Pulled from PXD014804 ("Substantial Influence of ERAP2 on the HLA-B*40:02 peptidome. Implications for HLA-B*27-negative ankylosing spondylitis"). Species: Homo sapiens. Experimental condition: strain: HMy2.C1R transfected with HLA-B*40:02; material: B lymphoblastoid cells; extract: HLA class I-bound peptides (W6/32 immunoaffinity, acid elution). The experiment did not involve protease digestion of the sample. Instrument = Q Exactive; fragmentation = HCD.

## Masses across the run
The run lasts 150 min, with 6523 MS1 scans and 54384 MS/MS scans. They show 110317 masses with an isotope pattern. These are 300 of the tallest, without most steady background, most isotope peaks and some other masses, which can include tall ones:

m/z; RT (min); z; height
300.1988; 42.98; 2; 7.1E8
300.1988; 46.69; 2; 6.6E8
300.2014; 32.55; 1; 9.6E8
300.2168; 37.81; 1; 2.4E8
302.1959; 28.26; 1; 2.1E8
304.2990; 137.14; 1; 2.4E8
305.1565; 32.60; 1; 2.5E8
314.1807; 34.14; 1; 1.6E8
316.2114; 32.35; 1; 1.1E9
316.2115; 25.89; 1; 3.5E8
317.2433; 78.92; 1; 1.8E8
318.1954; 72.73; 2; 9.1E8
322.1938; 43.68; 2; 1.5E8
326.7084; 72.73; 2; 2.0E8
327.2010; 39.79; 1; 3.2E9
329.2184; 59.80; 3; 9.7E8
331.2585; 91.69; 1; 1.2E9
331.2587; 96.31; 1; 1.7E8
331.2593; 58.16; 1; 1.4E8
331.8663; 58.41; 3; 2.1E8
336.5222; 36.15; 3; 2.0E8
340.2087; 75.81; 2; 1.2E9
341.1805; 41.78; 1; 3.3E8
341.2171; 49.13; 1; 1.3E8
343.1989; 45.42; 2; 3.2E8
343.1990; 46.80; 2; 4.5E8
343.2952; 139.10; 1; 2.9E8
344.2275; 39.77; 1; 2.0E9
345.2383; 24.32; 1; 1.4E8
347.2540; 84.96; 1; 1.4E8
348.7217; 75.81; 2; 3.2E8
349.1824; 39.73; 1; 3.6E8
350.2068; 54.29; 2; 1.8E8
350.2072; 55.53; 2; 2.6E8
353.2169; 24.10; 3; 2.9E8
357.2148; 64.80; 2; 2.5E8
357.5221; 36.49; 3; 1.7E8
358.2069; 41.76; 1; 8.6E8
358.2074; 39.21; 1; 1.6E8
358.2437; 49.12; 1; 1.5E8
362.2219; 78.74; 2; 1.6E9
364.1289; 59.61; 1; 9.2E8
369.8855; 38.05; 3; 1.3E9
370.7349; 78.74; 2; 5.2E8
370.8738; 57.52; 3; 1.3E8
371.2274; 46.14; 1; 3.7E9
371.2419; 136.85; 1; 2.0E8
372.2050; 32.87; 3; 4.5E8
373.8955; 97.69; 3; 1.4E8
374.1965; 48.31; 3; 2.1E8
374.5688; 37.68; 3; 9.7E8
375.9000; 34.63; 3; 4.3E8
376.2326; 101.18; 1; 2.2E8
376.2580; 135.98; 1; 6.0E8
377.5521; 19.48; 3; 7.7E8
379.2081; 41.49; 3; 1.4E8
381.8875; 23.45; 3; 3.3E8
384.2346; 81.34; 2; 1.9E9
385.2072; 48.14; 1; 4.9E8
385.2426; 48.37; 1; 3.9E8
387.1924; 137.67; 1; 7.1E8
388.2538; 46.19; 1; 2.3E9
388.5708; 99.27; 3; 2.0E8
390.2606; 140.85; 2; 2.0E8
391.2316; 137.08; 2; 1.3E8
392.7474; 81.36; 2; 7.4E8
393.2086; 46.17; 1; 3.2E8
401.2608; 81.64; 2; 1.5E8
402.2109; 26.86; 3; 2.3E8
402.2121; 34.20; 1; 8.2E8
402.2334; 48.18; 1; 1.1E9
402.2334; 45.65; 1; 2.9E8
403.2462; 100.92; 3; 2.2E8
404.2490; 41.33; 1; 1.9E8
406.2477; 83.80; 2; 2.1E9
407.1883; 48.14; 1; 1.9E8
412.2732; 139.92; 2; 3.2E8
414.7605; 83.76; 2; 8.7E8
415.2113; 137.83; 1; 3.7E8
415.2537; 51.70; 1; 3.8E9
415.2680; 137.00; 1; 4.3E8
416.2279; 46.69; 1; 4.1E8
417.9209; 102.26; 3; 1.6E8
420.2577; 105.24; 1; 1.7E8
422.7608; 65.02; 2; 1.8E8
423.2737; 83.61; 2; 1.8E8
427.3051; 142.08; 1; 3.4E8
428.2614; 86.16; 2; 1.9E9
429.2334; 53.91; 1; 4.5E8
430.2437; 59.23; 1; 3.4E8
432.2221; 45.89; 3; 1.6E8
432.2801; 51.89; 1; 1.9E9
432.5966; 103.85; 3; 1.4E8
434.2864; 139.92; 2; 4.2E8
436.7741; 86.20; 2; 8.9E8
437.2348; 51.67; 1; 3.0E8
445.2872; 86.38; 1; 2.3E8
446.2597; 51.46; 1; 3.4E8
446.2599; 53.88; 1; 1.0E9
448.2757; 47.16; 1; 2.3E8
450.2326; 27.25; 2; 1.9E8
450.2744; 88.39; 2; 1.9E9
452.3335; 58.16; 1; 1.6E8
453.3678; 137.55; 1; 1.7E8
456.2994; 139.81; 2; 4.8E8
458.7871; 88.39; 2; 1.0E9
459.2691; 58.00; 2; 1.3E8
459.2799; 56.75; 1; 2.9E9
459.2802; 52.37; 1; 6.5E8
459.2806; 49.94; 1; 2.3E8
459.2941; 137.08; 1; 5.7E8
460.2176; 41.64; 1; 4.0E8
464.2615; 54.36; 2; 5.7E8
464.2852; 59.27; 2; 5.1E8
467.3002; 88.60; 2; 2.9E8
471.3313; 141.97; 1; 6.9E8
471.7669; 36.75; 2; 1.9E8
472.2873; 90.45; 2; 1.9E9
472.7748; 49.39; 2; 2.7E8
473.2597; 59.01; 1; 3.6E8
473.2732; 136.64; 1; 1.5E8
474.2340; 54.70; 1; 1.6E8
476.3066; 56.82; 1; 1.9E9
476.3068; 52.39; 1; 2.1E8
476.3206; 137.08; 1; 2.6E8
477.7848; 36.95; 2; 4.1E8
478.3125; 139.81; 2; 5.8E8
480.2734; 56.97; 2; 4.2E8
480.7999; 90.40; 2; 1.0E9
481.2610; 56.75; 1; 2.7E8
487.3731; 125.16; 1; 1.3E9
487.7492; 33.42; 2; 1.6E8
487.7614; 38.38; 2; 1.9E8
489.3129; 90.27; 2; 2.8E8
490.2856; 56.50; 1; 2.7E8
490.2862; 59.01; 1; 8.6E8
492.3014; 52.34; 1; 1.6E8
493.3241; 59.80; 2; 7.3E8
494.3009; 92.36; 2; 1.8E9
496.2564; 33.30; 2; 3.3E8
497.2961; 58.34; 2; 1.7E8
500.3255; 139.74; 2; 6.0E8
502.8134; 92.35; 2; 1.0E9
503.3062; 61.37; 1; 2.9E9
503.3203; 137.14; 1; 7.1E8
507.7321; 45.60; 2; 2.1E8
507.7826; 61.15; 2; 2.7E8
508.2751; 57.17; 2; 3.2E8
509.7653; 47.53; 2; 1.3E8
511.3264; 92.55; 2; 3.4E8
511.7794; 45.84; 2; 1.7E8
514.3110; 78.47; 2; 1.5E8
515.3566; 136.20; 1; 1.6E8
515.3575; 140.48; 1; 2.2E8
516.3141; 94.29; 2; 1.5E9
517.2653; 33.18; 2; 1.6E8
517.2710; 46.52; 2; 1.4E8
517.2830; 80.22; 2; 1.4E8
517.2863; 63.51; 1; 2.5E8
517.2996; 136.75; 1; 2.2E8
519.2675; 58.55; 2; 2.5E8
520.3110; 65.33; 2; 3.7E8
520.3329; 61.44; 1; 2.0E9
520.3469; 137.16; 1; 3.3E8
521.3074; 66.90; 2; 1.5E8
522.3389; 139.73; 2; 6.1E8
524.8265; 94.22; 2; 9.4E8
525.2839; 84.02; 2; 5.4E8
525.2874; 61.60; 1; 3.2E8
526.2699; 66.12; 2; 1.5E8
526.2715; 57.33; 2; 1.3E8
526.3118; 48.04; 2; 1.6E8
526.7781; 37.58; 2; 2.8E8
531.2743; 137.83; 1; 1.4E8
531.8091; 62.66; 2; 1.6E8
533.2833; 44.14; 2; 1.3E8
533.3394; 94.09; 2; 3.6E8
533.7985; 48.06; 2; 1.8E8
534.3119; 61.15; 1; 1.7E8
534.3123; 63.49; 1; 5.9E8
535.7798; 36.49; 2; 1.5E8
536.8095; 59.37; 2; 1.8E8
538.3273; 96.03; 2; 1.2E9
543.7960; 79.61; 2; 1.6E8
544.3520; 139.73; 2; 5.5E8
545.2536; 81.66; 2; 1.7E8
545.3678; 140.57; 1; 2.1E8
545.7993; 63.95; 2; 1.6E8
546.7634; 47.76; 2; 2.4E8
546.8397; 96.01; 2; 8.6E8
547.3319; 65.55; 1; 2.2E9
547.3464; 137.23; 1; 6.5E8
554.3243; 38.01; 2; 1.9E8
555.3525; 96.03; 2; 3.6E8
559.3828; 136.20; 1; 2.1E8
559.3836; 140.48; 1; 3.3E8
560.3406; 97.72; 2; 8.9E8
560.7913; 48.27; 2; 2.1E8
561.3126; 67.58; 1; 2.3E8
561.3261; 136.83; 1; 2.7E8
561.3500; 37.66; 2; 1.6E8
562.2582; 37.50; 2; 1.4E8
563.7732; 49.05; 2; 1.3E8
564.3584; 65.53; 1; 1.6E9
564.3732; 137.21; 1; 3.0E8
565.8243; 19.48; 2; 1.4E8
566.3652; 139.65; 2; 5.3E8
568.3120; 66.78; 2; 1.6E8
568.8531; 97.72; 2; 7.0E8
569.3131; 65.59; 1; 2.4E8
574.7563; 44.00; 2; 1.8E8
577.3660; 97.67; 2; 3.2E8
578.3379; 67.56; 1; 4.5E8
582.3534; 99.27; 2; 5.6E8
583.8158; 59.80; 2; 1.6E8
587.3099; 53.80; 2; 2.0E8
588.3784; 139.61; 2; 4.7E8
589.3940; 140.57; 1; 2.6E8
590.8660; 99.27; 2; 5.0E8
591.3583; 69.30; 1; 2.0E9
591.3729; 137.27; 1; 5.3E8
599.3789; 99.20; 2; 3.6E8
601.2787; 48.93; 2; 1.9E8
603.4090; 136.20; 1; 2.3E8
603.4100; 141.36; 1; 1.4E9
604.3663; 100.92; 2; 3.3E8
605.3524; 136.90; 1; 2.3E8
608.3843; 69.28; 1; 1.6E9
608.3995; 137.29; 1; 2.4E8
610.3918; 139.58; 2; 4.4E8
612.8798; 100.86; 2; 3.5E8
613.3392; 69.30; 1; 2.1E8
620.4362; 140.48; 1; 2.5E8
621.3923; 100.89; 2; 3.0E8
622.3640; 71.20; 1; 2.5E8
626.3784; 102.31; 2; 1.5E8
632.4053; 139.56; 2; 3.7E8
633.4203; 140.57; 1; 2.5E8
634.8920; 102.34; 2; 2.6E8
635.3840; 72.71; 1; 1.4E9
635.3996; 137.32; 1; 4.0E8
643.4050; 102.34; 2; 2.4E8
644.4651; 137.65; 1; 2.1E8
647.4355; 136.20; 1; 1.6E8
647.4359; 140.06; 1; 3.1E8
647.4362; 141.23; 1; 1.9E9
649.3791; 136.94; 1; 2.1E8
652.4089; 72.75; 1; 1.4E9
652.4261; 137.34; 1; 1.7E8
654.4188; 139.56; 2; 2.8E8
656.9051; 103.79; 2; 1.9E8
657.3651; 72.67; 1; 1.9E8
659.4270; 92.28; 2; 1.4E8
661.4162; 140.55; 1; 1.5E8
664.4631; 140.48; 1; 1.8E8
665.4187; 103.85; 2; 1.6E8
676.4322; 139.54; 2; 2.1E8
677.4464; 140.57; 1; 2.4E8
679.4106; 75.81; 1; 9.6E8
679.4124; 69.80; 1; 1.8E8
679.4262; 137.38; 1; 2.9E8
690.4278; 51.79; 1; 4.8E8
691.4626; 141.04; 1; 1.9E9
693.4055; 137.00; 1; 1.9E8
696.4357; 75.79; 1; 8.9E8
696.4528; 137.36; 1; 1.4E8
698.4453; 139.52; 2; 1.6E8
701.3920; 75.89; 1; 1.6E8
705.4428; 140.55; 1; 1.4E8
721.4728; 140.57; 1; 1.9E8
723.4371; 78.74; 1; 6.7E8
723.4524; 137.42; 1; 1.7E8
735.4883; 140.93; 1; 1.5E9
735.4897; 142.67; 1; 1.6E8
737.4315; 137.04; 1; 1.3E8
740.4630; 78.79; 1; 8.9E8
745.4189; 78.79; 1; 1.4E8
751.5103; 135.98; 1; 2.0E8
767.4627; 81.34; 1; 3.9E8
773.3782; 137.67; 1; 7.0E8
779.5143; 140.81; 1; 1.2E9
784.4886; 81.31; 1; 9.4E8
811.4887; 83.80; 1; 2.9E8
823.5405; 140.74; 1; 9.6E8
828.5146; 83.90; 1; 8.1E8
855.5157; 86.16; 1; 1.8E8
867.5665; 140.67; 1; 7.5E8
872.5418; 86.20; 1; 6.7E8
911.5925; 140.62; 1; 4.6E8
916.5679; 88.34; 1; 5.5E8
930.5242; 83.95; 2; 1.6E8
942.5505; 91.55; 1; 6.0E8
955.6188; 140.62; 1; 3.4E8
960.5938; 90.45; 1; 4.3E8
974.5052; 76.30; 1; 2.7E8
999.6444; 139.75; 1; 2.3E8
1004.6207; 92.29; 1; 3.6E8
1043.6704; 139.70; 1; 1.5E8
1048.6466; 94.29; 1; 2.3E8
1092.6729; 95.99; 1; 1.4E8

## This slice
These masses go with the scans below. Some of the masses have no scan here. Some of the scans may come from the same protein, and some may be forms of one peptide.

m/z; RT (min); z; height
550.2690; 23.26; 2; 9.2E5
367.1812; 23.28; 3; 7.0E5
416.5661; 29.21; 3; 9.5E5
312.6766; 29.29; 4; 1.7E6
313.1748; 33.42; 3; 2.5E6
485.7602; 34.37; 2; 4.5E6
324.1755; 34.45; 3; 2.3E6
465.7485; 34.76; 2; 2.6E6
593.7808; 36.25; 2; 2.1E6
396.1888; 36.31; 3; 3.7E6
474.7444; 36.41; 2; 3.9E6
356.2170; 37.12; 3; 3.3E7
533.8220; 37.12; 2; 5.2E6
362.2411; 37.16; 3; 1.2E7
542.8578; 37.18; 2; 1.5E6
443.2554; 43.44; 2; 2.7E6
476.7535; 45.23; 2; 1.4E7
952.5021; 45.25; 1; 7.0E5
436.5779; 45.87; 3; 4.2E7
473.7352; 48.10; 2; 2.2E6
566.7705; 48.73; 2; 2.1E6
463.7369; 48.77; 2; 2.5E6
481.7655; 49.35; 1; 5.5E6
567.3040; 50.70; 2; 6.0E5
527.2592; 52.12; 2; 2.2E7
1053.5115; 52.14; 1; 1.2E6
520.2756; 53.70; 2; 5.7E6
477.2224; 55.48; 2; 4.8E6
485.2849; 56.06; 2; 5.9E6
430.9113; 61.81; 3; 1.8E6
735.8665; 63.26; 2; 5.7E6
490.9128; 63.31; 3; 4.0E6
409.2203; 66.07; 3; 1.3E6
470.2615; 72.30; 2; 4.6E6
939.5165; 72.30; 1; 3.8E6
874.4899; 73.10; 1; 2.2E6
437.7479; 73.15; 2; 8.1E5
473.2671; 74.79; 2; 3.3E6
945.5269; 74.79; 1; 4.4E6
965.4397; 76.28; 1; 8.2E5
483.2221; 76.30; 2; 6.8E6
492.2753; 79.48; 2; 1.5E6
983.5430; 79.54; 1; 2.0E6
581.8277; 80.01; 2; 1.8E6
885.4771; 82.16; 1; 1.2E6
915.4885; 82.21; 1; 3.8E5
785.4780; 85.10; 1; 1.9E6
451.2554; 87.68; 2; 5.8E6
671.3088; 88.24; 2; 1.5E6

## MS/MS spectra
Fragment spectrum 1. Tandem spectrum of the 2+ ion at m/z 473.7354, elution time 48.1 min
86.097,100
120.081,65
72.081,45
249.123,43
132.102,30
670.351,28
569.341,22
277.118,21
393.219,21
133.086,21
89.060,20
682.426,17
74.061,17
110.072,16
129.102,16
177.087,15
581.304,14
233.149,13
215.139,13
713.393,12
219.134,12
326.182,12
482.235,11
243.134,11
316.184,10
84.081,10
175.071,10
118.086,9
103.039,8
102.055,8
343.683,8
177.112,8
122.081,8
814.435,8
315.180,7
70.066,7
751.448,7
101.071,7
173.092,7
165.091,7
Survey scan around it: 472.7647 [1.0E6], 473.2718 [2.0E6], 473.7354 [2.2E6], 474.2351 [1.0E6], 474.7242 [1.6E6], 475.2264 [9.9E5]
Plausible peptides:
1. FESSGIHVA [medium, 70%]
2. none of these [very low, 30%]
Identified fragments: {"immonium V": 72.081, "immonium L/I": 86.097, "immonium E": 102.055, "immonium H": 110.072, "immonium F": 120.081, "internal SS": 175.071, "a2": 249.123, "b2": 277.118, "y3": 326.182, "y7": 670.351}

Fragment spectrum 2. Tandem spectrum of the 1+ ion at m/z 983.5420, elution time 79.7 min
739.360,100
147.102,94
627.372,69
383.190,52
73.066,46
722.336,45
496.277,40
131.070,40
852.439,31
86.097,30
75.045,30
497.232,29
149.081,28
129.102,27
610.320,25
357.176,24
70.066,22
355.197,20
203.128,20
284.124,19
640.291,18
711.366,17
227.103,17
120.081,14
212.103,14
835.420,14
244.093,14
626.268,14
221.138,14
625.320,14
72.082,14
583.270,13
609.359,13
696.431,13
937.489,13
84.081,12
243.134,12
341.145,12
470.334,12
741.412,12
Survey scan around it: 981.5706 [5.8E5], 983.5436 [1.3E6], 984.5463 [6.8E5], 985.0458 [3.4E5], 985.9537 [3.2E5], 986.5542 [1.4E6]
Plausible peptides:
1. LENPEGVIL [high, 99%]
Identified fragments: {"immonium P": 70.066, "immonium V": 72.082, "immonium L/I": 86.097, "b2": 243.134, "internal PEG": 284.124, "internal ENP": 341.145, "b3": 357.176, "internal PEGV": 383.190, "internal PEGVI": 496.277, "b5": 583.270, "y6-H2O": 609.359, "y6": 627.372, "b6": 640.291, "a7": 711.366, "b7-NH3": 722.336, "b7": 739.360, "y7": 741.412, "b8-NH3": 835.420, "b8": 852.439}

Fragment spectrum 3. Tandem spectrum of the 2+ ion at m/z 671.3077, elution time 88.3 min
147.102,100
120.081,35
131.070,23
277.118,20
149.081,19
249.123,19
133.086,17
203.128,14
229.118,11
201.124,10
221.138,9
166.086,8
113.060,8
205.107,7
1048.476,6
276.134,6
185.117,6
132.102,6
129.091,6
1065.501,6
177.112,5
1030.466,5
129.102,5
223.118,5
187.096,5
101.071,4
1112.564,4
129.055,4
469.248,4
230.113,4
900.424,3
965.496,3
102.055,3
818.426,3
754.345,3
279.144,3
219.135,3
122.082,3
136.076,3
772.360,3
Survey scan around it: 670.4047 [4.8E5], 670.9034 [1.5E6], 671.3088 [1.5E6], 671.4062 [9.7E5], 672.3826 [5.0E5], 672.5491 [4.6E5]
Plausible peptides:
1. FEFEGHSLTQF [fairly high, 90%]
Identified fragments: {"immonium Q": 101.071, "immonium E": 102.055, "immonium F": 120.081, "y1": 166.086, "a2": 249.123, "y2-H2O": 276.134, "b2": 277.118, "y7-NH3": 772.360, "y8-H2O": 900.424, "b9-H2O": 1030.466, "b9": 1048.476, "y9": 1065.501}

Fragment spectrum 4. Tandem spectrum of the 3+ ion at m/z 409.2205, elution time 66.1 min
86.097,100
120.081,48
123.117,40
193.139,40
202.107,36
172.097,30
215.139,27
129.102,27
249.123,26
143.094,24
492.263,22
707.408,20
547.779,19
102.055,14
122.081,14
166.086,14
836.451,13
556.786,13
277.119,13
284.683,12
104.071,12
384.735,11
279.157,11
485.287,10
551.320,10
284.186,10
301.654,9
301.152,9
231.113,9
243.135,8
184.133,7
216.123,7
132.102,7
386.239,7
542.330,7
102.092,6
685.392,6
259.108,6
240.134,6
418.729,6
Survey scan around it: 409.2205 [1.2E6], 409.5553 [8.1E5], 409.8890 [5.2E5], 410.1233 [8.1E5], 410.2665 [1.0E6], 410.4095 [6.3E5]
Plausible peptides:
1. LEFEGVKEKF [high, 99%]
Identified fragments: {"immonium L/I": 86.097, "immonium E": 102.055, "immonium F": 120.081, "y1": 166.086, "a2": 215.139, "b2": 243.135, "internal EF-CO": 249.123, "internal EF-H2O": 259.108, "internal EF": 277.119, "internal KEK": 386.239, "y7++": 418.729, "y8++": 492.263, "y9-H2O++": 547.779, "y4": 551.320, "y9++": 556.786, "y6": 707.408, "y7": 836.451}

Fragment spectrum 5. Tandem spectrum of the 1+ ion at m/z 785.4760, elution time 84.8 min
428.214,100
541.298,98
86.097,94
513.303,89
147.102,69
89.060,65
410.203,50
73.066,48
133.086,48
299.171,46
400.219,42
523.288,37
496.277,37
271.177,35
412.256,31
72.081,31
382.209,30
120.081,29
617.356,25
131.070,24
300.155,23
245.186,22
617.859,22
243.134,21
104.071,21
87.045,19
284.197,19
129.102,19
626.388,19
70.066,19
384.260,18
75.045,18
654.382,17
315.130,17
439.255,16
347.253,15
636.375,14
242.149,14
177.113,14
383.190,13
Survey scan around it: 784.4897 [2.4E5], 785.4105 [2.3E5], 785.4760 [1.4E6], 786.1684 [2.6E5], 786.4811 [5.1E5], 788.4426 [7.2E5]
Plausible peptides:
1. ELQGLLL [low, 55%]
2. LEGQLIL [very low, 15%]
3. IEGAGILL [very low, 10%]
4. none of these [very low, 20%]
The evidence is split between these peptides.
Identified fragments (top candidate): {"immonium L/I": 86.097, "b2": 243.134, "y2": 245.186, "internal GLL": 284.197, "internal LQG": 299.171, "a4": 400.219, "b4-H2O": 410.203, "internal LQGL": 412.256, "b4": 428.214, "a5": 513.303, "b5-H2O": 523.288, "b5": 541.298, "a6": 626.388, "b6-H2O": 636.375, "b6": 654.382}

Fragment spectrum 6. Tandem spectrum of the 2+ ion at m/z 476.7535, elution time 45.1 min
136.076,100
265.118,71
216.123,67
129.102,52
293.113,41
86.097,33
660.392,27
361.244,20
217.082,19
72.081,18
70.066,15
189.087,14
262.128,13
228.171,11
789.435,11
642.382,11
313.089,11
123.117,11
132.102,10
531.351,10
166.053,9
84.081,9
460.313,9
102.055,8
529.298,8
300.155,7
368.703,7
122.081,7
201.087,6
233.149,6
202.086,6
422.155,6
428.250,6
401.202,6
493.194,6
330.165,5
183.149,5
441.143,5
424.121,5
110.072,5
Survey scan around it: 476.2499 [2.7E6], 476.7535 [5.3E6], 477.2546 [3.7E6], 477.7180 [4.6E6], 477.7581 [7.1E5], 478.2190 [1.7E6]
Plausible peptides:
1. YEEAVKTL [high, 99%]
Identified fragments: {"immonium V": 72.081, "immonium K-NH3": 84.081, "immonium L/I": 86.097, "immonium E": 102.055, "y1": 132.102, "immonium Y": 136.076, "internal EA": 201.087, "internal VK": 228.171, "y2": 233.149, "a2": 265.118, "b2": 293.113, "internal EAV": 300.155, "y3": 361.244, "b3": 422.155, "internal EAVK": 428.250, "y4": 460.313, "b4": 493.194, "y5": 531.351, "y6-H2O": 642.382, "y6": 660.392, "y7": 789.435}

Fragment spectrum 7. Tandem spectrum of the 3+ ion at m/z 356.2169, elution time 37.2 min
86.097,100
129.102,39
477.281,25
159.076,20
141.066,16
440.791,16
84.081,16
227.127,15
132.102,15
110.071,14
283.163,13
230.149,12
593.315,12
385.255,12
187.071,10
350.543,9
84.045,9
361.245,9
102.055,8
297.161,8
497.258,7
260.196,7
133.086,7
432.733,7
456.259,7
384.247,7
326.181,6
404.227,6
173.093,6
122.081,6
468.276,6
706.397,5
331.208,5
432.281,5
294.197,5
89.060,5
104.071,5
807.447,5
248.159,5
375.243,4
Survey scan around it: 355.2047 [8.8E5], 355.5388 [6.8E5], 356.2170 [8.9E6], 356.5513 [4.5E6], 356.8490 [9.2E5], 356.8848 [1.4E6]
Plausible peptides:
1. GELRHITKL [high, 99%]
Identified fragments: {"immonium E-H2O": 84.045, "immonium K-NH3": 84.081, "immonium L/I": 86.097, "immonium E": 102.055, "immonium H": 110.071, "y1": 132.102, "a2": 159.076, "b2": 187.071, "internal TK": 230.149, "y2": 260.196, "y7+++": 294.197, "b5++": 297.161, "prec-NH3+++": 350.543, "y3": 361.245, "y6-H2O++": 375.243, "y6++": 384.247, "b7++": 404.227, "y7-NH3++": 432.281, "y7++": 440.791, "b4": 456.259, "b8++": 468.276, "b5": 593.315, "b6": 706.397, "b7": 807.447}

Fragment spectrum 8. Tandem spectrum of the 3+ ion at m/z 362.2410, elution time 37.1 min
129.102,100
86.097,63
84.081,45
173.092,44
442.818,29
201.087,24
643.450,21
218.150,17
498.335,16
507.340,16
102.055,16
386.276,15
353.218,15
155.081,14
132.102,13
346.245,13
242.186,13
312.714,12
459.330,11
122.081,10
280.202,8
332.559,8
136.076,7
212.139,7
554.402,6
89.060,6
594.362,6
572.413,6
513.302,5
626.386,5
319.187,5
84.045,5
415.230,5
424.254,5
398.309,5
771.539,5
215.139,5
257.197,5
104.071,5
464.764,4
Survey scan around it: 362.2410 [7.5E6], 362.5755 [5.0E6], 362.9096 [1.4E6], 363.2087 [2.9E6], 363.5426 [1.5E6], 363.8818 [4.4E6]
Plausible peptides:
1. AEIKAIIKKA [high, 99%]
Identified fragments: {"immonium E-H2O": 84.045, "immonium K-NH3": 84.081, "immonium L/I": 86.097, "immonium E": 102.055, "a2": 173.092, "b2": 201.087, "y2": 218.150, "internal IK": 242.186, "internal KK": 257.197, "y3": 346.245, "y7++": 386.276, "b4-H2O": 424.254, "y8++": 442.818, "y4": 459.330, "b9++": 498.335, "y9++": 507.340, "b5": 513.302, "y5": 572.413, "b6": 626.386, "y6": 643.450, "y7": 771.539}

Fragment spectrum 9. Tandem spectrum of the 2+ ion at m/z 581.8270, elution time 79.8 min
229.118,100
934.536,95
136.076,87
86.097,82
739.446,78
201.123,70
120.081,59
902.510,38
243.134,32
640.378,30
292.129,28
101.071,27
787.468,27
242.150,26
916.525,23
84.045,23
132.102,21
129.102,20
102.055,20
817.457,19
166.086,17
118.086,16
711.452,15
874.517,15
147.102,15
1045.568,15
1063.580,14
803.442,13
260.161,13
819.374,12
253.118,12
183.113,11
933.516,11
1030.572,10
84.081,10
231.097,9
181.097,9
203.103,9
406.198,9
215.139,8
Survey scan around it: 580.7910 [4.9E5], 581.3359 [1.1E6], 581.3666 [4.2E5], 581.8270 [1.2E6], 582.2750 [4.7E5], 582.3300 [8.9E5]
Plausible peptides:
1. VEFGTRIIEV [high, 99%]
Identified fragments: {"immonium E-H2O": 84.045, "immonium L/I": 86.097, "immonium E": 102.055, "y1": 118.086, "immonium F": 120.081, "a2": 201.123, "internal IE-CO": 215.139, "b2": 229.118, "internal IE": 243.134, "y7": 787.468, "b7": 803.442, "b8": 916.525, "y8": 934.536, "b9": 1045.568, "y9": 1063.580}

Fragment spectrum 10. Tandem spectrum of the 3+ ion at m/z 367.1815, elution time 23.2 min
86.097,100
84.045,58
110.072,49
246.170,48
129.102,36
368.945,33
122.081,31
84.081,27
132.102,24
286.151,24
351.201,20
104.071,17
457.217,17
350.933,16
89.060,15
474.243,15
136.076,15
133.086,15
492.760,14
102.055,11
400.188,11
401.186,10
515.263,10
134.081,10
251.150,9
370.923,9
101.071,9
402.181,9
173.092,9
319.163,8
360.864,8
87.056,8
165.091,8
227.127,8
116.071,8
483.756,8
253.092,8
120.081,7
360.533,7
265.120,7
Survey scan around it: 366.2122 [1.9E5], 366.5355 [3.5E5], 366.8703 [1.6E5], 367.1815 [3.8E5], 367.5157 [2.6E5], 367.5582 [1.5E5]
Plausible peptides:
1. RENGQLHM[+15.9949]V [high, 99%]
Identified fragments: {"immonium E-H2O": 84.045, "immonium L/I": 86.097, "immonium N": 87.056, "immonium Q": 101.071, "immonium E": 102.055, "immonium H": 110.072, "y2": 265.120, "b2": 286.151, "b3": 400.188, "y3": 402.181, "b4": 457.217, "y4": 515.263}

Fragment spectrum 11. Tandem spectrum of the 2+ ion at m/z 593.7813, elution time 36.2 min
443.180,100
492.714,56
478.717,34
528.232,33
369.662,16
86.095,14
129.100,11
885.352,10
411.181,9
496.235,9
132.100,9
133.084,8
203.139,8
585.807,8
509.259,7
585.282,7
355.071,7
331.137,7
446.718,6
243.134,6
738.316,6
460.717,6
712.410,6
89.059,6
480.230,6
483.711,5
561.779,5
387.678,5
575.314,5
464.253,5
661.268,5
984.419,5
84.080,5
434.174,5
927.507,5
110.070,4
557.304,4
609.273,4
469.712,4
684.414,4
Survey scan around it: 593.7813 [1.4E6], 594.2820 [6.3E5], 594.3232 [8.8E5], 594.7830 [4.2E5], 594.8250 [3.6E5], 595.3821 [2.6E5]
Plausible peptides:
1. REGHEEM[+15.9949]VAL [high, 99%]
Identified fragments: {"immonium L/I": 86.095, "immonium H": 110.070, "y1": 132.100, "y2": 203.139, "b6++": 369.662, "b7-H2O++": 434.174, "b7++": 443.180, "b4": 480.230, "b8-H2O++": 483.711, "b8++": 492.714, "b9++": 528.232, "prec-CH4SO++": 561.779, "b5": 609.273, "b6": 738.316, "b7": 885.352, "b8": 984.419}

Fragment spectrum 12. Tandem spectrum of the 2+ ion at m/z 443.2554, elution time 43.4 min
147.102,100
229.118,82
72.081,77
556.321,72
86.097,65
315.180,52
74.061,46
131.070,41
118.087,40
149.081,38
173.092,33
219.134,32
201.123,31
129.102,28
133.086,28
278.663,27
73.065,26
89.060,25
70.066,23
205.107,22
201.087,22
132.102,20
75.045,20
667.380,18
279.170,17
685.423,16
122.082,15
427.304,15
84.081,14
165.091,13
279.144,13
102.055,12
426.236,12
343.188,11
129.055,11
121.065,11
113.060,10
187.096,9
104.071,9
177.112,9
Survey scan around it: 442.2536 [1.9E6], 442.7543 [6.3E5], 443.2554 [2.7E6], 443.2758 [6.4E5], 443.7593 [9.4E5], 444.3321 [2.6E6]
Plausible peptides:
1. AEKLPGATV [low, 60%]
2. none of these [low, 40%]
Identified fragments: {"immonium P": 70.066, "immonium V": 72.081, "immonium T": 74.061, "immonium K-NH3": 84.081, "immonium L/I": 86.097, "immonium E": 102.055, "y1": 118.087, "a2": 173.092, "b2": 201.087, "y2-H2O": 201.123, "y2": 219.134, "y5-H2O": 426.236, "b7": 667.380, "y7": 685.423}

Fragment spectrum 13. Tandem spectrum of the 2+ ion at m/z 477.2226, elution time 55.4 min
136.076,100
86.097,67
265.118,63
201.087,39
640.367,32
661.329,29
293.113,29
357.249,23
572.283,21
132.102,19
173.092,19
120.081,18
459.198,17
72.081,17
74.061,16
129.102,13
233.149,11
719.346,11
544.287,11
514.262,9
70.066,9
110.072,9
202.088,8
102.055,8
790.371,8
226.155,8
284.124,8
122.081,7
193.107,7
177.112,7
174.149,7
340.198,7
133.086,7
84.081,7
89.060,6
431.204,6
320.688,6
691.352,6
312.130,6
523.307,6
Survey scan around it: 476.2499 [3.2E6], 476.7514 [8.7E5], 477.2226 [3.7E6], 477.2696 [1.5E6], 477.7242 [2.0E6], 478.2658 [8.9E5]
Plausible peptides:
1. YEFSSHIA [high, 98%]
Identified fragments: {"immonium L/I": 86.097, "immonium E": 102.055, "immonium H": 110.072, "immonium F": 120.081, "immonium Y": 136.076, "a2": 265.118, "b2": 293.113, "internal SSH": 312.130, "y3": 340.198, "internal FSSH": 459.198, "y5": 514.262, "y6": 661.329, "y7": 790.371}

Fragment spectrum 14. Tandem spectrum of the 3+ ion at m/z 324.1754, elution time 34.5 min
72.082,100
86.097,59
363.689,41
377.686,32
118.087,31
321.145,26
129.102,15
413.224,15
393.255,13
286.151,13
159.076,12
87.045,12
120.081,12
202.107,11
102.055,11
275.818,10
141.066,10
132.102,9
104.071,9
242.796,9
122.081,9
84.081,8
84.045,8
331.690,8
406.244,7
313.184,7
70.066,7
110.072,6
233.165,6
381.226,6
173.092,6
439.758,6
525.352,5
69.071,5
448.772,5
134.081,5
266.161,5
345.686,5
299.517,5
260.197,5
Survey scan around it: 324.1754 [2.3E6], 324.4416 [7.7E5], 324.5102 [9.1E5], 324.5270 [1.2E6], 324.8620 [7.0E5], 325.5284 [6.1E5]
Plausible peptides:
1. AEHRM[+15.9949]LVV [fairly high, 90%]
Identified fragments: {"immonium V": 72.082, "immonium E-H2O": 84.045, "immonium L/I": 86.097, "immonium E": 102.055, "immonium H": 110.072, "y1": 118.087, "a2": 173.092, "b5++": 321.145, "b6++": 377.686}

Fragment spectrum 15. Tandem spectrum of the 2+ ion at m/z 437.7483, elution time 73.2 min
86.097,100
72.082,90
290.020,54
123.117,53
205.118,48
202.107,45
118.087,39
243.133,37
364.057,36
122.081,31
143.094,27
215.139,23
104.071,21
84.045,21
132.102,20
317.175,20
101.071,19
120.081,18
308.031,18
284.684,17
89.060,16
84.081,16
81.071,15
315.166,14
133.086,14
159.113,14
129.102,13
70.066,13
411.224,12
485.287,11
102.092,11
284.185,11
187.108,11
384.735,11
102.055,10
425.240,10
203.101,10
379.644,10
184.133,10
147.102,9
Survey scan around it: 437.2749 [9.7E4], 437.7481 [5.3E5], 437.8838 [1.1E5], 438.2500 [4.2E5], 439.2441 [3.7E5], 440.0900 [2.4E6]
Plausible peptides:
1. LEISVQSV [fairly high, 90%]
Identified fragments: {"immonium V": 72.082, "immonium E-H2O": 84.045, "immonium L/I": 86.097, "immonium Q": 101.071, "immonium E": 102.055, "y1": 118.087, "y2-H2O": 187.108, "y2": 205.118, "a2": 215.139, "b2": 243.133, "y3-H2O": 315.166, "b4-H2O": 425.240}

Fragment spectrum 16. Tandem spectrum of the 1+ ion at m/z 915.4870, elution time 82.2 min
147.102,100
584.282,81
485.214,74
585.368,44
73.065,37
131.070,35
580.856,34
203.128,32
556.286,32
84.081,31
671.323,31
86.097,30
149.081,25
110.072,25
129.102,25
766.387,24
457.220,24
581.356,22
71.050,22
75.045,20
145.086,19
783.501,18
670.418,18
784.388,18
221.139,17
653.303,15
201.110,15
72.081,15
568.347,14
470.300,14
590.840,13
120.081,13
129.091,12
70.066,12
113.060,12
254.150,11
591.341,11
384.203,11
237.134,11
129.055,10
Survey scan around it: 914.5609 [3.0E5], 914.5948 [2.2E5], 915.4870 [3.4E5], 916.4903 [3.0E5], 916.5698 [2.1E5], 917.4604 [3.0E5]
Plausible peptides:
1. AEFHVSLL [fairly high, 90%]
Identified fragments: {"immonium V": 72.081, "immonium L/I": 86.097, "immonium H": 110.072, "immonium F": 120.081, "internal FHV": 384.203, "a4": 457.220, "b4": 485.214, "a5": 556.286, "y5": 568.347, "b5": 584.282, "b6-H2O": 653.303, "b6": 671.323, "b7-H2O": 766.387, "b7": 784.388}

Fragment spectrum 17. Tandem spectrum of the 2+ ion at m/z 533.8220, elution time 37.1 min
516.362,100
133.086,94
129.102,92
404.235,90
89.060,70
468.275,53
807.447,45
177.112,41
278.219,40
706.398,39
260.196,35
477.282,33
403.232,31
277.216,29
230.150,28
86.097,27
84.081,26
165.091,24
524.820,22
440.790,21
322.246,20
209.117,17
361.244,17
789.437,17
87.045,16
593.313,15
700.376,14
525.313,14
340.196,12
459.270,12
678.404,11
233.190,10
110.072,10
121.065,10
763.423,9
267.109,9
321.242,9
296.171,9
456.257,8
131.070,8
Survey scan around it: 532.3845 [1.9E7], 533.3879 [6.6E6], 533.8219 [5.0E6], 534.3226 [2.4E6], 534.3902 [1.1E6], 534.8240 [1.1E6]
Same neutral mass as scan 7, in a different charge state and at about the same time. The peaks in common include scan 7's b4, b5, b6, b7, b8++, y2, y3 and y7++.
Plausible peptides:
1. GELRHITKL [high, 99%]
Identified fragments: {"immonium K-NH3": 84.081, "immonium L/I": 86.097, "immonium H": 110.072, "y2": 260.196, "y3": 361.244, "y7++": 440.790, "b4": 456.257, "b8-H2O++": 459.270, "b8++": 468.275, "prec-H2O++": 524.820, "prec-NH3++": 525.313, "b5": 593.313, "a6": 678.404, "b6": 706.398, "b7-H2O": 789.437, "b7": 807.447}

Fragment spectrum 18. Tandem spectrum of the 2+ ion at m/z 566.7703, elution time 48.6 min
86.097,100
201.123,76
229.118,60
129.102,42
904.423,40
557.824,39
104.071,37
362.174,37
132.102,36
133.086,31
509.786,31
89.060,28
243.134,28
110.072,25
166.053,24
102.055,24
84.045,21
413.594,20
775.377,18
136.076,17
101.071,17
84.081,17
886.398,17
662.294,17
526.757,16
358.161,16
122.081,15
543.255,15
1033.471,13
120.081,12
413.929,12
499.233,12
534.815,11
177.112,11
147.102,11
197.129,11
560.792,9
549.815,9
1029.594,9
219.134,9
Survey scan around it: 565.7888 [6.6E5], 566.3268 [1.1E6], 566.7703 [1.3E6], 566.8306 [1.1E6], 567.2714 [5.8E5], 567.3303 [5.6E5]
Plausible peptides:
1. VEEIYHPVM[+15.9949] [high, 99%]
Identified fragments: {"immonium E-H2O": 84.045, "immonium L/I": 86.097, "immonium E": 102.055, "immonium H": 110.072, "immonium Y": 136.076, "y1": 166.053, "internal PV": 197.129, "a2": 201.123, "b2": 229.118, "internal EI": 243.134, "b3": 358.161, "y3": 362.174, "y4": 499.233, "internal EIYH": 543.255, "y5": 662.294, "y6": 775.377, "y7": 904.423, "y8": 1033.471}

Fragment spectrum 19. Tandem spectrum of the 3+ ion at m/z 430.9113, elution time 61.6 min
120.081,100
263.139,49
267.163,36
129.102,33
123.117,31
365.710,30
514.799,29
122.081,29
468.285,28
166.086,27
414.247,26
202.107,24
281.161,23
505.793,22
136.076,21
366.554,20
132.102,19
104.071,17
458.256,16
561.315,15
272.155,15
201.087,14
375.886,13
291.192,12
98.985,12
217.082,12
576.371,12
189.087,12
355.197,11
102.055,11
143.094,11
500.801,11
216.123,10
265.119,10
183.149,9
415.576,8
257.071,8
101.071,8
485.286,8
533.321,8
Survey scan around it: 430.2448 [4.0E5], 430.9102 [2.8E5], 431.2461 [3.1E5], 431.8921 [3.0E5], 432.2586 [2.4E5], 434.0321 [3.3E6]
Plausible peptides:
1. REKFPEKIPF [high, 99%]
Identified fragments: {"immonium E": 102.055, "immonium F": 120.081, "y1": 166.086, "y2": 263.139, "b4-H2O++": 272.155, "b4++": 281.161, "internal PEK": 355.197, "y6++": 365.710, "b3": 414.247, "b7++": 458.256, "internal PEKI": 468.285, "b8-H2O++": 505.793, "b8++": 514.799, "a4": 533.321, "b4": 561.315}

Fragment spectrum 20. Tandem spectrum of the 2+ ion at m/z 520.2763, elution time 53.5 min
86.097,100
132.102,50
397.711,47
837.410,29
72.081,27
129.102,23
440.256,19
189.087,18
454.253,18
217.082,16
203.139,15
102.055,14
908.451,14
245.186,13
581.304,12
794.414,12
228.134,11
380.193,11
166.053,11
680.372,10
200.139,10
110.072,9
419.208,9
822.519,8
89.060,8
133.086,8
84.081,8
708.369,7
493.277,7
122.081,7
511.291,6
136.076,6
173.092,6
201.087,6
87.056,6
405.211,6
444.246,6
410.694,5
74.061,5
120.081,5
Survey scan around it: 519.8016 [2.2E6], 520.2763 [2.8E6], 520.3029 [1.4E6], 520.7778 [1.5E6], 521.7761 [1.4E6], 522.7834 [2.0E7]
Plausible peptides:
1. LEHLTNEAL [high, 99%]
Identified fragments: {"immonium T": 74.061, "immonium L/I": 86.097, "immonium N": 87.056, "immonium E": 102.055, "immonium H": 110.072, "y1": 132.102, "internal EA-CO": 173.092, "internal EA": 201.087, "y2": 203.139, "b3": 380.193, "b7-NH3++": 410.694, "b7++": 419.208, "b4": 493.277, "b6": 708.369, "b7": 837.410, "b8": 908.451}
Looks chimeric with: SEKVHVNLL/2 at m/z 519.80, with b2 217.082, y2 245.186, b4 444.246, b5 581.304, b6 680.372, b7 794.414, y7 822.519

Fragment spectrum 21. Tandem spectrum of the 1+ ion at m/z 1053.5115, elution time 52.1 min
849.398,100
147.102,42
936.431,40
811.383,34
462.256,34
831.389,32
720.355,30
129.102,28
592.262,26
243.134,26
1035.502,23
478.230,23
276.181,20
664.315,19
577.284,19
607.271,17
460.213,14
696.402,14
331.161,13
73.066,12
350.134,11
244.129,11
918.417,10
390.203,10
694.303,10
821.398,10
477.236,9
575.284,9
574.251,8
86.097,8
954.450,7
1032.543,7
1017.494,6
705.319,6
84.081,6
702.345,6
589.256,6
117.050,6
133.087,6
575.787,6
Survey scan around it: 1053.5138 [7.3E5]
Plausible peptides:
1. IEFSDKESV [high, 99%]
Identified fragments: {"immonium K-NH3": 84.081, "immonium L/I": 86.097, "b2": 243.134, "internal DK": 244.129, "internal SDK": 331.161, "internal FSD": 350.134, "b3": 390.203, "y4": 462.256, "b4": 477.236, "internal FSDK": 478.230, "b5-H2O": 574.251, "y5": 577.284, "b5": 592.262, "y6": 664.315, "b6-H2O": 702.345, "b6": 720.355, "y7": 811.383, "b7-H2O": 831.389, "b7": 849.398, "b8-H2O": 918.417, "b8": 936.431, "prec-H2O": 1035.502}

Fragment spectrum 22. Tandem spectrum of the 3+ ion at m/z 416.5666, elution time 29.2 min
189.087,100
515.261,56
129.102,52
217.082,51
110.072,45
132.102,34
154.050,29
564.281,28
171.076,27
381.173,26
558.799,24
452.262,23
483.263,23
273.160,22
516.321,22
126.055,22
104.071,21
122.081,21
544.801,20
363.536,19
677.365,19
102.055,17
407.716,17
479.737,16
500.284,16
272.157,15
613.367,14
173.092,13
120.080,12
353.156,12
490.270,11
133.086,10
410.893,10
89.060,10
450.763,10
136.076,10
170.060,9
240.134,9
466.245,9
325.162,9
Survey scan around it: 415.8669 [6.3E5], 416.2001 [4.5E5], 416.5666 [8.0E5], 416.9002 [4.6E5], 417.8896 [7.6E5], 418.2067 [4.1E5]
Plausible peptides:
1. SEKHVRLEHL [fairly high, 90%]
Identified fragments: {"immonium E": 102.055, "immonium H": 110.072, "y1": 132.102, "b3++": 173.092, "a2": 189.087, "b2": 217.082, "prec-NH3+++": 410.893, "y7++": 452.262, "b8++": 490.270, "b9++": 558.799, "b5-NH3": 564.281}

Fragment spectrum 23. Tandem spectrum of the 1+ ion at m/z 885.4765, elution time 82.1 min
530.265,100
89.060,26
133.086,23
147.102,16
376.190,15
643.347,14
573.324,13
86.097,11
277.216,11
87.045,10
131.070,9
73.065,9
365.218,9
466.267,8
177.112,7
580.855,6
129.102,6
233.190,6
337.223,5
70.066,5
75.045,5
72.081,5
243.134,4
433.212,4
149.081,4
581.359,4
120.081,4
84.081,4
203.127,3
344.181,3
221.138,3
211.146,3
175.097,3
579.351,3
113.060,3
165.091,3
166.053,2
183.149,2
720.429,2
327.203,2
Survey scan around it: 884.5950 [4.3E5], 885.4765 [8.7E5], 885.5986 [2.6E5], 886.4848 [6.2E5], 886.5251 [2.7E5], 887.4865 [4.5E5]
Plausible peptides:
1. LELPGPLM[+15.9949] [high, 99%]
Identified fragments: {"immonium P": 70.066, "immonium L/I": 86.097, "y1": 166.053, "internal LP-CO": 183.149, "internal LP": 211.146, "b2": 243.134, "internal LPGP": 365.218, "y3": 376.190, "y4": 433.212, "y5-CH4SO": 466.267, "y5": 530.265, "y6-CH4SO": 579.351, "y6": 643.347, "b7": 720.429}

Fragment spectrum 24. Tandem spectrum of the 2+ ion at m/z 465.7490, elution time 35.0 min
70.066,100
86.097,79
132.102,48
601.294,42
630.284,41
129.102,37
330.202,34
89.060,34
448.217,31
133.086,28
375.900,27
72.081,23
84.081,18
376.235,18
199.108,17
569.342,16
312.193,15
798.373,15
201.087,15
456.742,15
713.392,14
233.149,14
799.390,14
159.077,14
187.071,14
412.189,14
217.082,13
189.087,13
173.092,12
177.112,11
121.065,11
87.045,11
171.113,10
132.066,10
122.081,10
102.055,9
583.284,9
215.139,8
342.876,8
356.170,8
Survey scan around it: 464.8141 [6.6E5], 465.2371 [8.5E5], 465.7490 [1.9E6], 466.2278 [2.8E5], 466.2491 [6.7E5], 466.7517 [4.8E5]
Plausible peptides:
1. GEKSQAPTL [high, 99%]
Identified fragments: {"immonium P": 70.066, "immonium K-NH3": 84.081, "immonium L/I": 86.097, "immonium E": 102.055, "y1": 132.102, "a2": 159.077, "internal PT-CO": 171.113, "b2": 187.071, "internal PT": 199.108, "y2-H2O": 215.139, "y2": 233.149, "y3-H2O": 312.193, "y3": 330.202, "prec-H2O++": 456.742, "b6-H2O": 583.284, "b6": 601.294, "b8": 799.390}

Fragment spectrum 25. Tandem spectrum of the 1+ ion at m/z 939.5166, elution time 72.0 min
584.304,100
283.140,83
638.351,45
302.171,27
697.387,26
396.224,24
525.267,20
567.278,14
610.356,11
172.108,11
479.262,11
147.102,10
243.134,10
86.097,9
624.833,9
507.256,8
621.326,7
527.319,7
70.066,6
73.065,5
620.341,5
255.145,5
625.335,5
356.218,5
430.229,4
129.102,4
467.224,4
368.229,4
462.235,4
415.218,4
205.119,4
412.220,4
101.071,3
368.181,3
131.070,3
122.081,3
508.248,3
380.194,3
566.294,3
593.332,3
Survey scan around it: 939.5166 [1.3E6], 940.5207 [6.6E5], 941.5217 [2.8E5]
Plausible peptides:
1. LELPGQPSV [high, 99%]
Identified fragments: {"immonium P": 70.066, "immonium L/I": 86.097, "immonium Q": 101.071, "y2": 205.119, "b2": 243.134, "internal PGQ": 283.140, "y3": 302.171, "b3": 356.218, "internal PGQP": 380.194, "internal LPGQ": 396.224, "y4-H2O": 412.220, "y4": 430.229, "internal PGQPS": 467.224, "y6-H2O": 566.294, "y6-NH3": 567.278, "y6": 584.304, "a6": 610.356, "b6-H2O": 620.341, "b6-NH3": 621.326, "b6": 638.351, "y7": 697.387}

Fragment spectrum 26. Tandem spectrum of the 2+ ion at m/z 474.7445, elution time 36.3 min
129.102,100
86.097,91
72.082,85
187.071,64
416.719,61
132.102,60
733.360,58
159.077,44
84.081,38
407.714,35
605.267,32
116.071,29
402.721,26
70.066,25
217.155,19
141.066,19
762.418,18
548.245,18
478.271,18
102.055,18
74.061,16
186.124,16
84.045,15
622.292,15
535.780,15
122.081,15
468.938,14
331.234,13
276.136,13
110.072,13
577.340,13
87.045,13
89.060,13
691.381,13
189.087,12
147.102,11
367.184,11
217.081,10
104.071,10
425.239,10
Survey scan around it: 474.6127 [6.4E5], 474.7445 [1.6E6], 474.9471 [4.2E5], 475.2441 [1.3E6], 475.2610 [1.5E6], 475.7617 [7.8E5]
Plausible peptides:
1. GEANVM[+15.9949]KAL [high, 99%]
Identified fragments: {"immonium V": 72.082, "immonium E-H2O": 84.045, "immonium K-NH3": 84.081, "immonium L/I": 86.097, "immonium E": 102.055, "y1": 132.102, "a2": 159.077, "b2": 187.071, "y3": 331.234, "y4": 478.271, "y5": 577.340, "y6": 691.381, "y7": 762.418}

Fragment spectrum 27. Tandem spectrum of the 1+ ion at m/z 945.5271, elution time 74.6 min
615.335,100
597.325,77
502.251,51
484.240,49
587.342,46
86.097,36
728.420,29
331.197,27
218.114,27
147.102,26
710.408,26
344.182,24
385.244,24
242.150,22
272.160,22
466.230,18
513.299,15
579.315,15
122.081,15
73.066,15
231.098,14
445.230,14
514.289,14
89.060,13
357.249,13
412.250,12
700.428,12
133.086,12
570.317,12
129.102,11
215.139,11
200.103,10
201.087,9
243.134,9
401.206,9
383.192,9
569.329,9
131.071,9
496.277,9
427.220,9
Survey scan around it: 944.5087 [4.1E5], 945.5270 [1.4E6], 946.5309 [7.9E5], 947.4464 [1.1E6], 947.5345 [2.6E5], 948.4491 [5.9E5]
Plausible peptides:
1. TELTGIIQA [high, 99%]
Identified fragments: {"immonium L/I": 86.097, "y2-H2O": 200.103, "internal LT": 215.139, "y2": 218.114, "b2": 231.098, "internal IQ": 242.150, "internal EL": 243.134, "internal LTG": 272.160, "y3": 331.197, "b3": 344.182, "internal LTGI": 385.244, "internal ELTG": 401.206, "b4-H2O": 427.220, "b4": 445.230, "b5-H2O": 484.240, "b5": 502.251, "a6": 587.342, "b6-H2O": 597.325, "b6": 615.335, "a7": 700.428, "b7-H2O": 710.408, "b7": 728.420}

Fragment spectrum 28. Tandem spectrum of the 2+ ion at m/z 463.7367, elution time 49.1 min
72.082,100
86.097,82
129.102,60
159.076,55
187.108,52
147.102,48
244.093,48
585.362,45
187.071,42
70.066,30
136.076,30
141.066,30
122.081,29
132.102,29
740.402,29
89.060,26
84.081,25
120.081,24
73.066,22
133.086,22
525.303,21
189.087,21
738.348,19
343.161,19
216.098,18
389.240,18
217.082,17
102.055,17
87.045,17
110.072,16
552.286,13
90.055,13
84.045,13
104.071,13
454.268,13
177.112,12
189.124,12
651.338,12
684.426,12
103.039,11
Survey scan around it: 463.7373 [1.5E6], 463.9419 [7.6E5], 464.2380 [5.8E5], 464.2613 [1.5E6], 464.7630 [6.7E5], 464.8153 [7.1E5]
Plausible peptides:
1. GEYKIM[+15.9949]VA [fairly high, 90%]
Identified fragments: {"immonium V": 72.082, "immonium E-H2O": 84.045, "immonium K-NH3": 84.081, "immonium L/I": 86.097, "y1": 90.055, "immonium E": 102.055, "immonium Y": 136.076, "a2": 159.076, "b2": 187.071, "y2": 189.124, "internal YKIM[+15.9949]": 552.286, "b6": 738.348, "y6": 740.402}

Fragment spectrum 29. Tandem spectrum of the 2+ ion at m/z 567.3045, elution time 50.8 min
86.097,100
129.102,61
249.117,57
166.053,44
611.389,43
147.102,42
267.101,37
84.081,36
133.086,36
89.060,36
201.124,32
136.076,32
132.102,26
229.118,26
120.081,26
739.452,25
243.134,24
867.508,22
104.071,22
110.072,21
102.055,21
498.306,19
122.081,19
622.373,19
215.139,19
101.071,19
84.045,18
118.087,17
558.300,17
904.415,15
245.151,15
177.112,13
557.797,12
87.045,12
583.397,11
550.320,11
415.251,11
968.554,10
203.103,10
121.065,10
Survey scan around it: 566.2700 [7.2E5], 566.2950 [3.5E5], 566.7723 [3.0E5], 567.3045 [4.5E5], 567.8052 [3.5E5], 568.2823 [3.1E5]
Plausible peptides:
1. RDLLIQQTM[+15.9949] [high, 99%]
Identified fragments: {"immonium Q-NH3": 84.045, "immonium L/I": 86.097, "immonium Q": 101.071, "y1-CH4SO": 102.055, "y1": 166.053, "y2-CH4SO": 203.103, "y2": 267.101, "b4": 498.306, "prec-H2O++": 558.300, "a5": 583.397, "b5": 611.389, "b6": 739.452, "b7": 867.508, "b8": 968.554}

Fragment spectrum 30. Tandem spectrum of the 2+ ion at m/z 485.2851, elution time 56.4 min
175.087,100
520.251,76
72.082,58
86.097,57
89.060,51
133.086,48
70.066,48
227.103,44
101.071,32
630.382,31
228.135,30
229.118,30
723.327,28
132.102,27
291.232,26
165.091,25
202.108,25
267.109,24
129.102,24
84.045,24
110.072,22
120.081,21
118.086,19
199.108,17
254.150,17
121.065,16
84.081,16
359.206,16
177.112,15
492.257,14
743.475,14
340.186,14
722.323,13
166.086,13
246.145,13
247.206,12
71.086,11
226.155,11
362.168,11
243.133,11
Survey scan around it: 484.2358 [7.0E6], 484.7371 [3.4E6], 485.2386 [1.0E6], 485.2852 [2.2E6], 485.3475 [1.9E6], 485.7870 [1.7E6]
Plausible peptides:
1. PEILKQEI [low, 60%]
2. none of these [low, 40%]
Identified fragments: {"immonium P": 70.066, "immonium E-H2O": 84.045, "immonium K-NH3": 84.081, "immonium L/I": 86.097, "immonium Q": 101.071, "y1": 132.102, "a2": 199.108, "b2": 227.103, "y2-H2O": 243.133, "b3": 340.186, "y5": 630.382}

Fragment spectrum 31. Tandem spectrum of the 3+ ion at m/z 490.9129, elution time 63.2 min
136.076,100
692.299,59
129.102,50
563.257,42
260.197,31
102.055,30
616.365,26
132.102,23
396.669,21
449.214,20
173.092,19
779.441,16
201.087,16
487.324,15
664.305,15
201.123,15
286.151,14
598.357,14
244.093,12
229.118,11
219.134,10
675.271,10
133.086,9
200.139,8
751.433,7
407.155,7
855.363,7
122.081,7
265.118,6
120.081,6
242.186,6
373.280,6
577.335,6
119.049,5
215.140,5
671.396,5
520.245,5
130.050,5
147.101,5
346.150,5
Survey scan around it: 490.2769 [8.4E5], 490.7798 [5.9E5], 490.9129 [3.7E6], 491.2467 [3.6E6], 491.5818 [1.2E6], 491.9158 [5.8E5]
Plausible peptides:
1. REYNEYENIKL [high, 99%]
Identified fragments: {"immonium E": 102.055, "y1": 132.102, "immonium Y": 136.076, "y2-H2O": 242.186, "internal NE": 244.093, "y2": 260.197, "b2": 286.151, "y3": 373.280, "internal EYN": 407.155, "b3": 449.214, "y4": 487.324, "b4": 563.257, "y5-H2O": 598.357, "y5": 616.365, "a5": 664.305, "b5-NH3": 675.271, "b5": 692.299, "b6": 855.363}

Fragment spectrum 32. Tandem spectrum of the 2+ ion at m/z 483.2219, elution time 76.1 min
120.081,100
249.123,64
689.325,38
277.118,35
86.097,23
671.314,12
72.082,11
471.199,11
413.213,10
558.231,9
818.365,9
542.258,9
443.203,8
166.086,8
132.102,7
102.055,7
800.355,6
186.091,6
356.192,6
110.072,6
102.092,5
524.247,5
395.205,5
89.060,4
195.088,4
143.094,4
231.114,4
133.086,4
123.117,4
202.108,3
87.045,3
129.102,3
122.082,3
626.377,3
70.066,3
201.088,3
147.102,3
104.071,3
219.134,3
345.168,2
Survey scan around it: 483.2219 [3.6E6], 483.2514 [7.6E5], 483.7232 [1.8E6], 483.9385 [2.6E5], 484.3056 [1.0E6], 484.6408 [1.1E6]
Plausible peptides:
1. FEFEGHSL [high, 99%]
Identified fragments: {"immonium L/I": 86.097, "immonium E": 102.055, "immonium H": 110.072, "immonium F": 120.081, "y1": 132.102, "internal GH": 195.088, "y2": 219.134, "a2": 249.123, "b2": 277.118, "y6++": 345.168, "y3": 356.192, "y4-H2O": 395.205, "y4": 413.213, "internal FEGH": 471.199, "y5-H2O": 524.247, "y5": 542.258, "y6-H2O": 671.314, "y6": 689.325, "y7-H2O": 800.355, "y7": 818.365}

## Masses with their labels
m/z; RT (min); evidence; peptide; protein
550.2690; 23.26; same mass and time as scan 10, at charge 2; RENGQLHM[+15.9949]V; LRRC42
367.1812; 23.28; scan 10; RENGQLHM[+15.9949]V; LRRC42
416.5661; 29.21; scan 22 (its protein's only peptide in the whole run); SEKHVRLEHL; FBXL3 (rests on one peptide)
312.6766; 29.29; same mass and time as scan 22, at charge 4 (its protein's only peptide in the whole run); SEKHVRLEHL; FBXL3 (rests on one peptide)
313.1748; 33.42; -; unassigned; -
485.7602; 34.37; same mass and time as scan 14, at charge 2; AEHRM[+15.9949]LVV; UBR5
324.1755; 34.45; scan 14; AEHRM[+15.9949]LVV; UBR5
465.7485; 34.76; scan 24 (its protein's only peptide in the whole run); GEKSQAPTL; TRIM4 (rests on one peptide)
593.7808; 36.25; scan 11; REGHEEM[+15.9949]VAL; ANKHD1 (or a close relative)
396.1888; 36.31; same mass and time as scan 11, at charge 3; REGHEEM[+15.9949]VAL; ANKHD1 (or a close relative)
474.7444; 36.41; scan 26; GEANVM[+15.9949]KAL; BLK
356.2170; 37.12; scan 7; GELRHITKL; SRPK2
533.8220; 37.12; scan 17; GELRHITKL; SRPK2
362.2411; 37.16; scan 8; AEIKAIIKKA; UTP6
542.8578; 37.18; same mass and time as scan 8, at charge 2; AEIKAIIKKA; UTP6
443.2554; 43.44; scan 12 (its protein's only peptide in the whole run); AEKLPGATV (uncertain); TECPR2, if the peptide is right (rests on one peptide)
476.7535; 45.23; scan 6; YEEAVKTL; UTP6
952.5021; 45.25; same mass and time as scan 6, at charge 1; YEEAVKTL; UTP6
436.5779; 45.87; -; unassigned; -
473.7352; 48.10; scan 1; FESSGIHVA (uncertain); CAD, if the peptide is right
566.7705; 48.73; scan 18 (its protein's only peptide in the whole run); VEEIYHPVM[+15.9949]; EAPP (rests on one peptide)
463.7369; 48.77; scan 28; GEYKIM[+15.9949]VA; TMEM147
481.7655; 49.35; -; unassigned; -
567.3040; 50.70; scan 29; RDLLIQQTM[+15.9949]; UBR5
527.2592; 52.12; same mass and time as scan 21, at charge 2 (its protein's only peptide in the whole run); IEFSDKESV; PABPN1 (rests on one peptide)
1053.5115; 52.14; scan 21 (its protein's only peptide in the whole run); IEFSDKESV; PABPN1 (rests on one peptide)
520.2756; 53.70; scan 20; LEHLTNEAL; LRRC42
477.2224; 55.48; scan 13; YEFSSHIA; IKZF3
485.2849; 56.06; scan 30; PEILKQEI (uncertain); -
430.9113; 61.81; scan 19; REKFPEKIPF; MTOR
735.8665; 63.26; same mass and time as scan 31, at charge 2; REYNEYENIKL; IKZF3
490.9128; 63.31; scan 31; REYNEYENIKL; IKZF3
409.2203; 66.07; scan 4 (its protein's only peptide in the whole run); LEFEGVKEKF; ATP6V1A (rests on one peptide)
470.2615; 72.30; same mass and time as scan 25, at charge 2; LELPGQPSV; SON
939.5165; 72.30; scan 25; LELPGQPSV; SON
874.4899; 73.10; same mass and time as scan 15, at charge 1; LEISVQSV; SON
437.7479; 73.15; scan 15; LEISVQSV; SON
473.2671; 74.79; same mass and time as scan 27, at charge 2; TELTGIIQA; ERI3
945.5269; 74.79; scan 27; TELTGIIQA; ERI3
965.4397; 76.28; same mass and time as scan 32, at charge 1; FEFEGHSL; MTOR
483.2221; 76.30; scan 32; FEFEGHSL; MTOR
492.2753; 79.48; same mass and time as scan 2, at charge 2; LENPEGVIL; CAD
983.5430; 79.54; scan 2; LENPEGVIL; CAD
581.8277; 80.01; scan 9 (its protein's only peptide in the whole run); VEFGTRIIEV; RAB14 (rests on one peptide)
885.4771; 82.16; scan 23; LELPGPLM[+15.9949]; SON
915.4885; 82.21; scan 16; AEFHVSLL; UTP6
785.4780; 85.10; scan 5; ELQGLLL (uncertain); -
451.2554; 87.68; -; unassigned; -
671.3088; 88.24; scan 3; FEFEGHSLTQF; MTOR

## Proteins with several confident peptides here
- Scans 3, 19 and 32: 3 peptides of Serine/threonine-protein kinase mTOR (MTOR, P42345). These scans cover residues 592-602 and 2368-2377 of its 2549 residues.
- Scans 6, 8 and 16: 3 peptides of U3 small nucleolar RNA-associated protein 6 homolog (UTP6, Q9NYH9). These scans cover residues 28-37, 236-243 and 313-320 of its 597 residues.
- Scans 10 and 20: 2 peptides of Leucine-rich repeat-containing protein 42 (LRRC42, Q9Y546). These scans cover residues 19-27 and 192-200 of its 428 residues.
- Scans 13 and 31: 2 peptides of Zinc finger protein Aiolos (IKZF3, Q9UKT9). These scans cover residues 91-101 and 493-500 of its 509 residues.
- Scans 14 and 29: 2 peptides of E3 ubiquitin-protein ligase UBR5 (UBR5, O95071). These scans cover residues 2248-2256 and 2639-2646 of its 2799 residues.
- Scans 15, 23 and 25: 3 peptides of Protein SON (SON, P18583). These scans cover residues 558-566, 594-601 and 651-658 of its 2426 residues.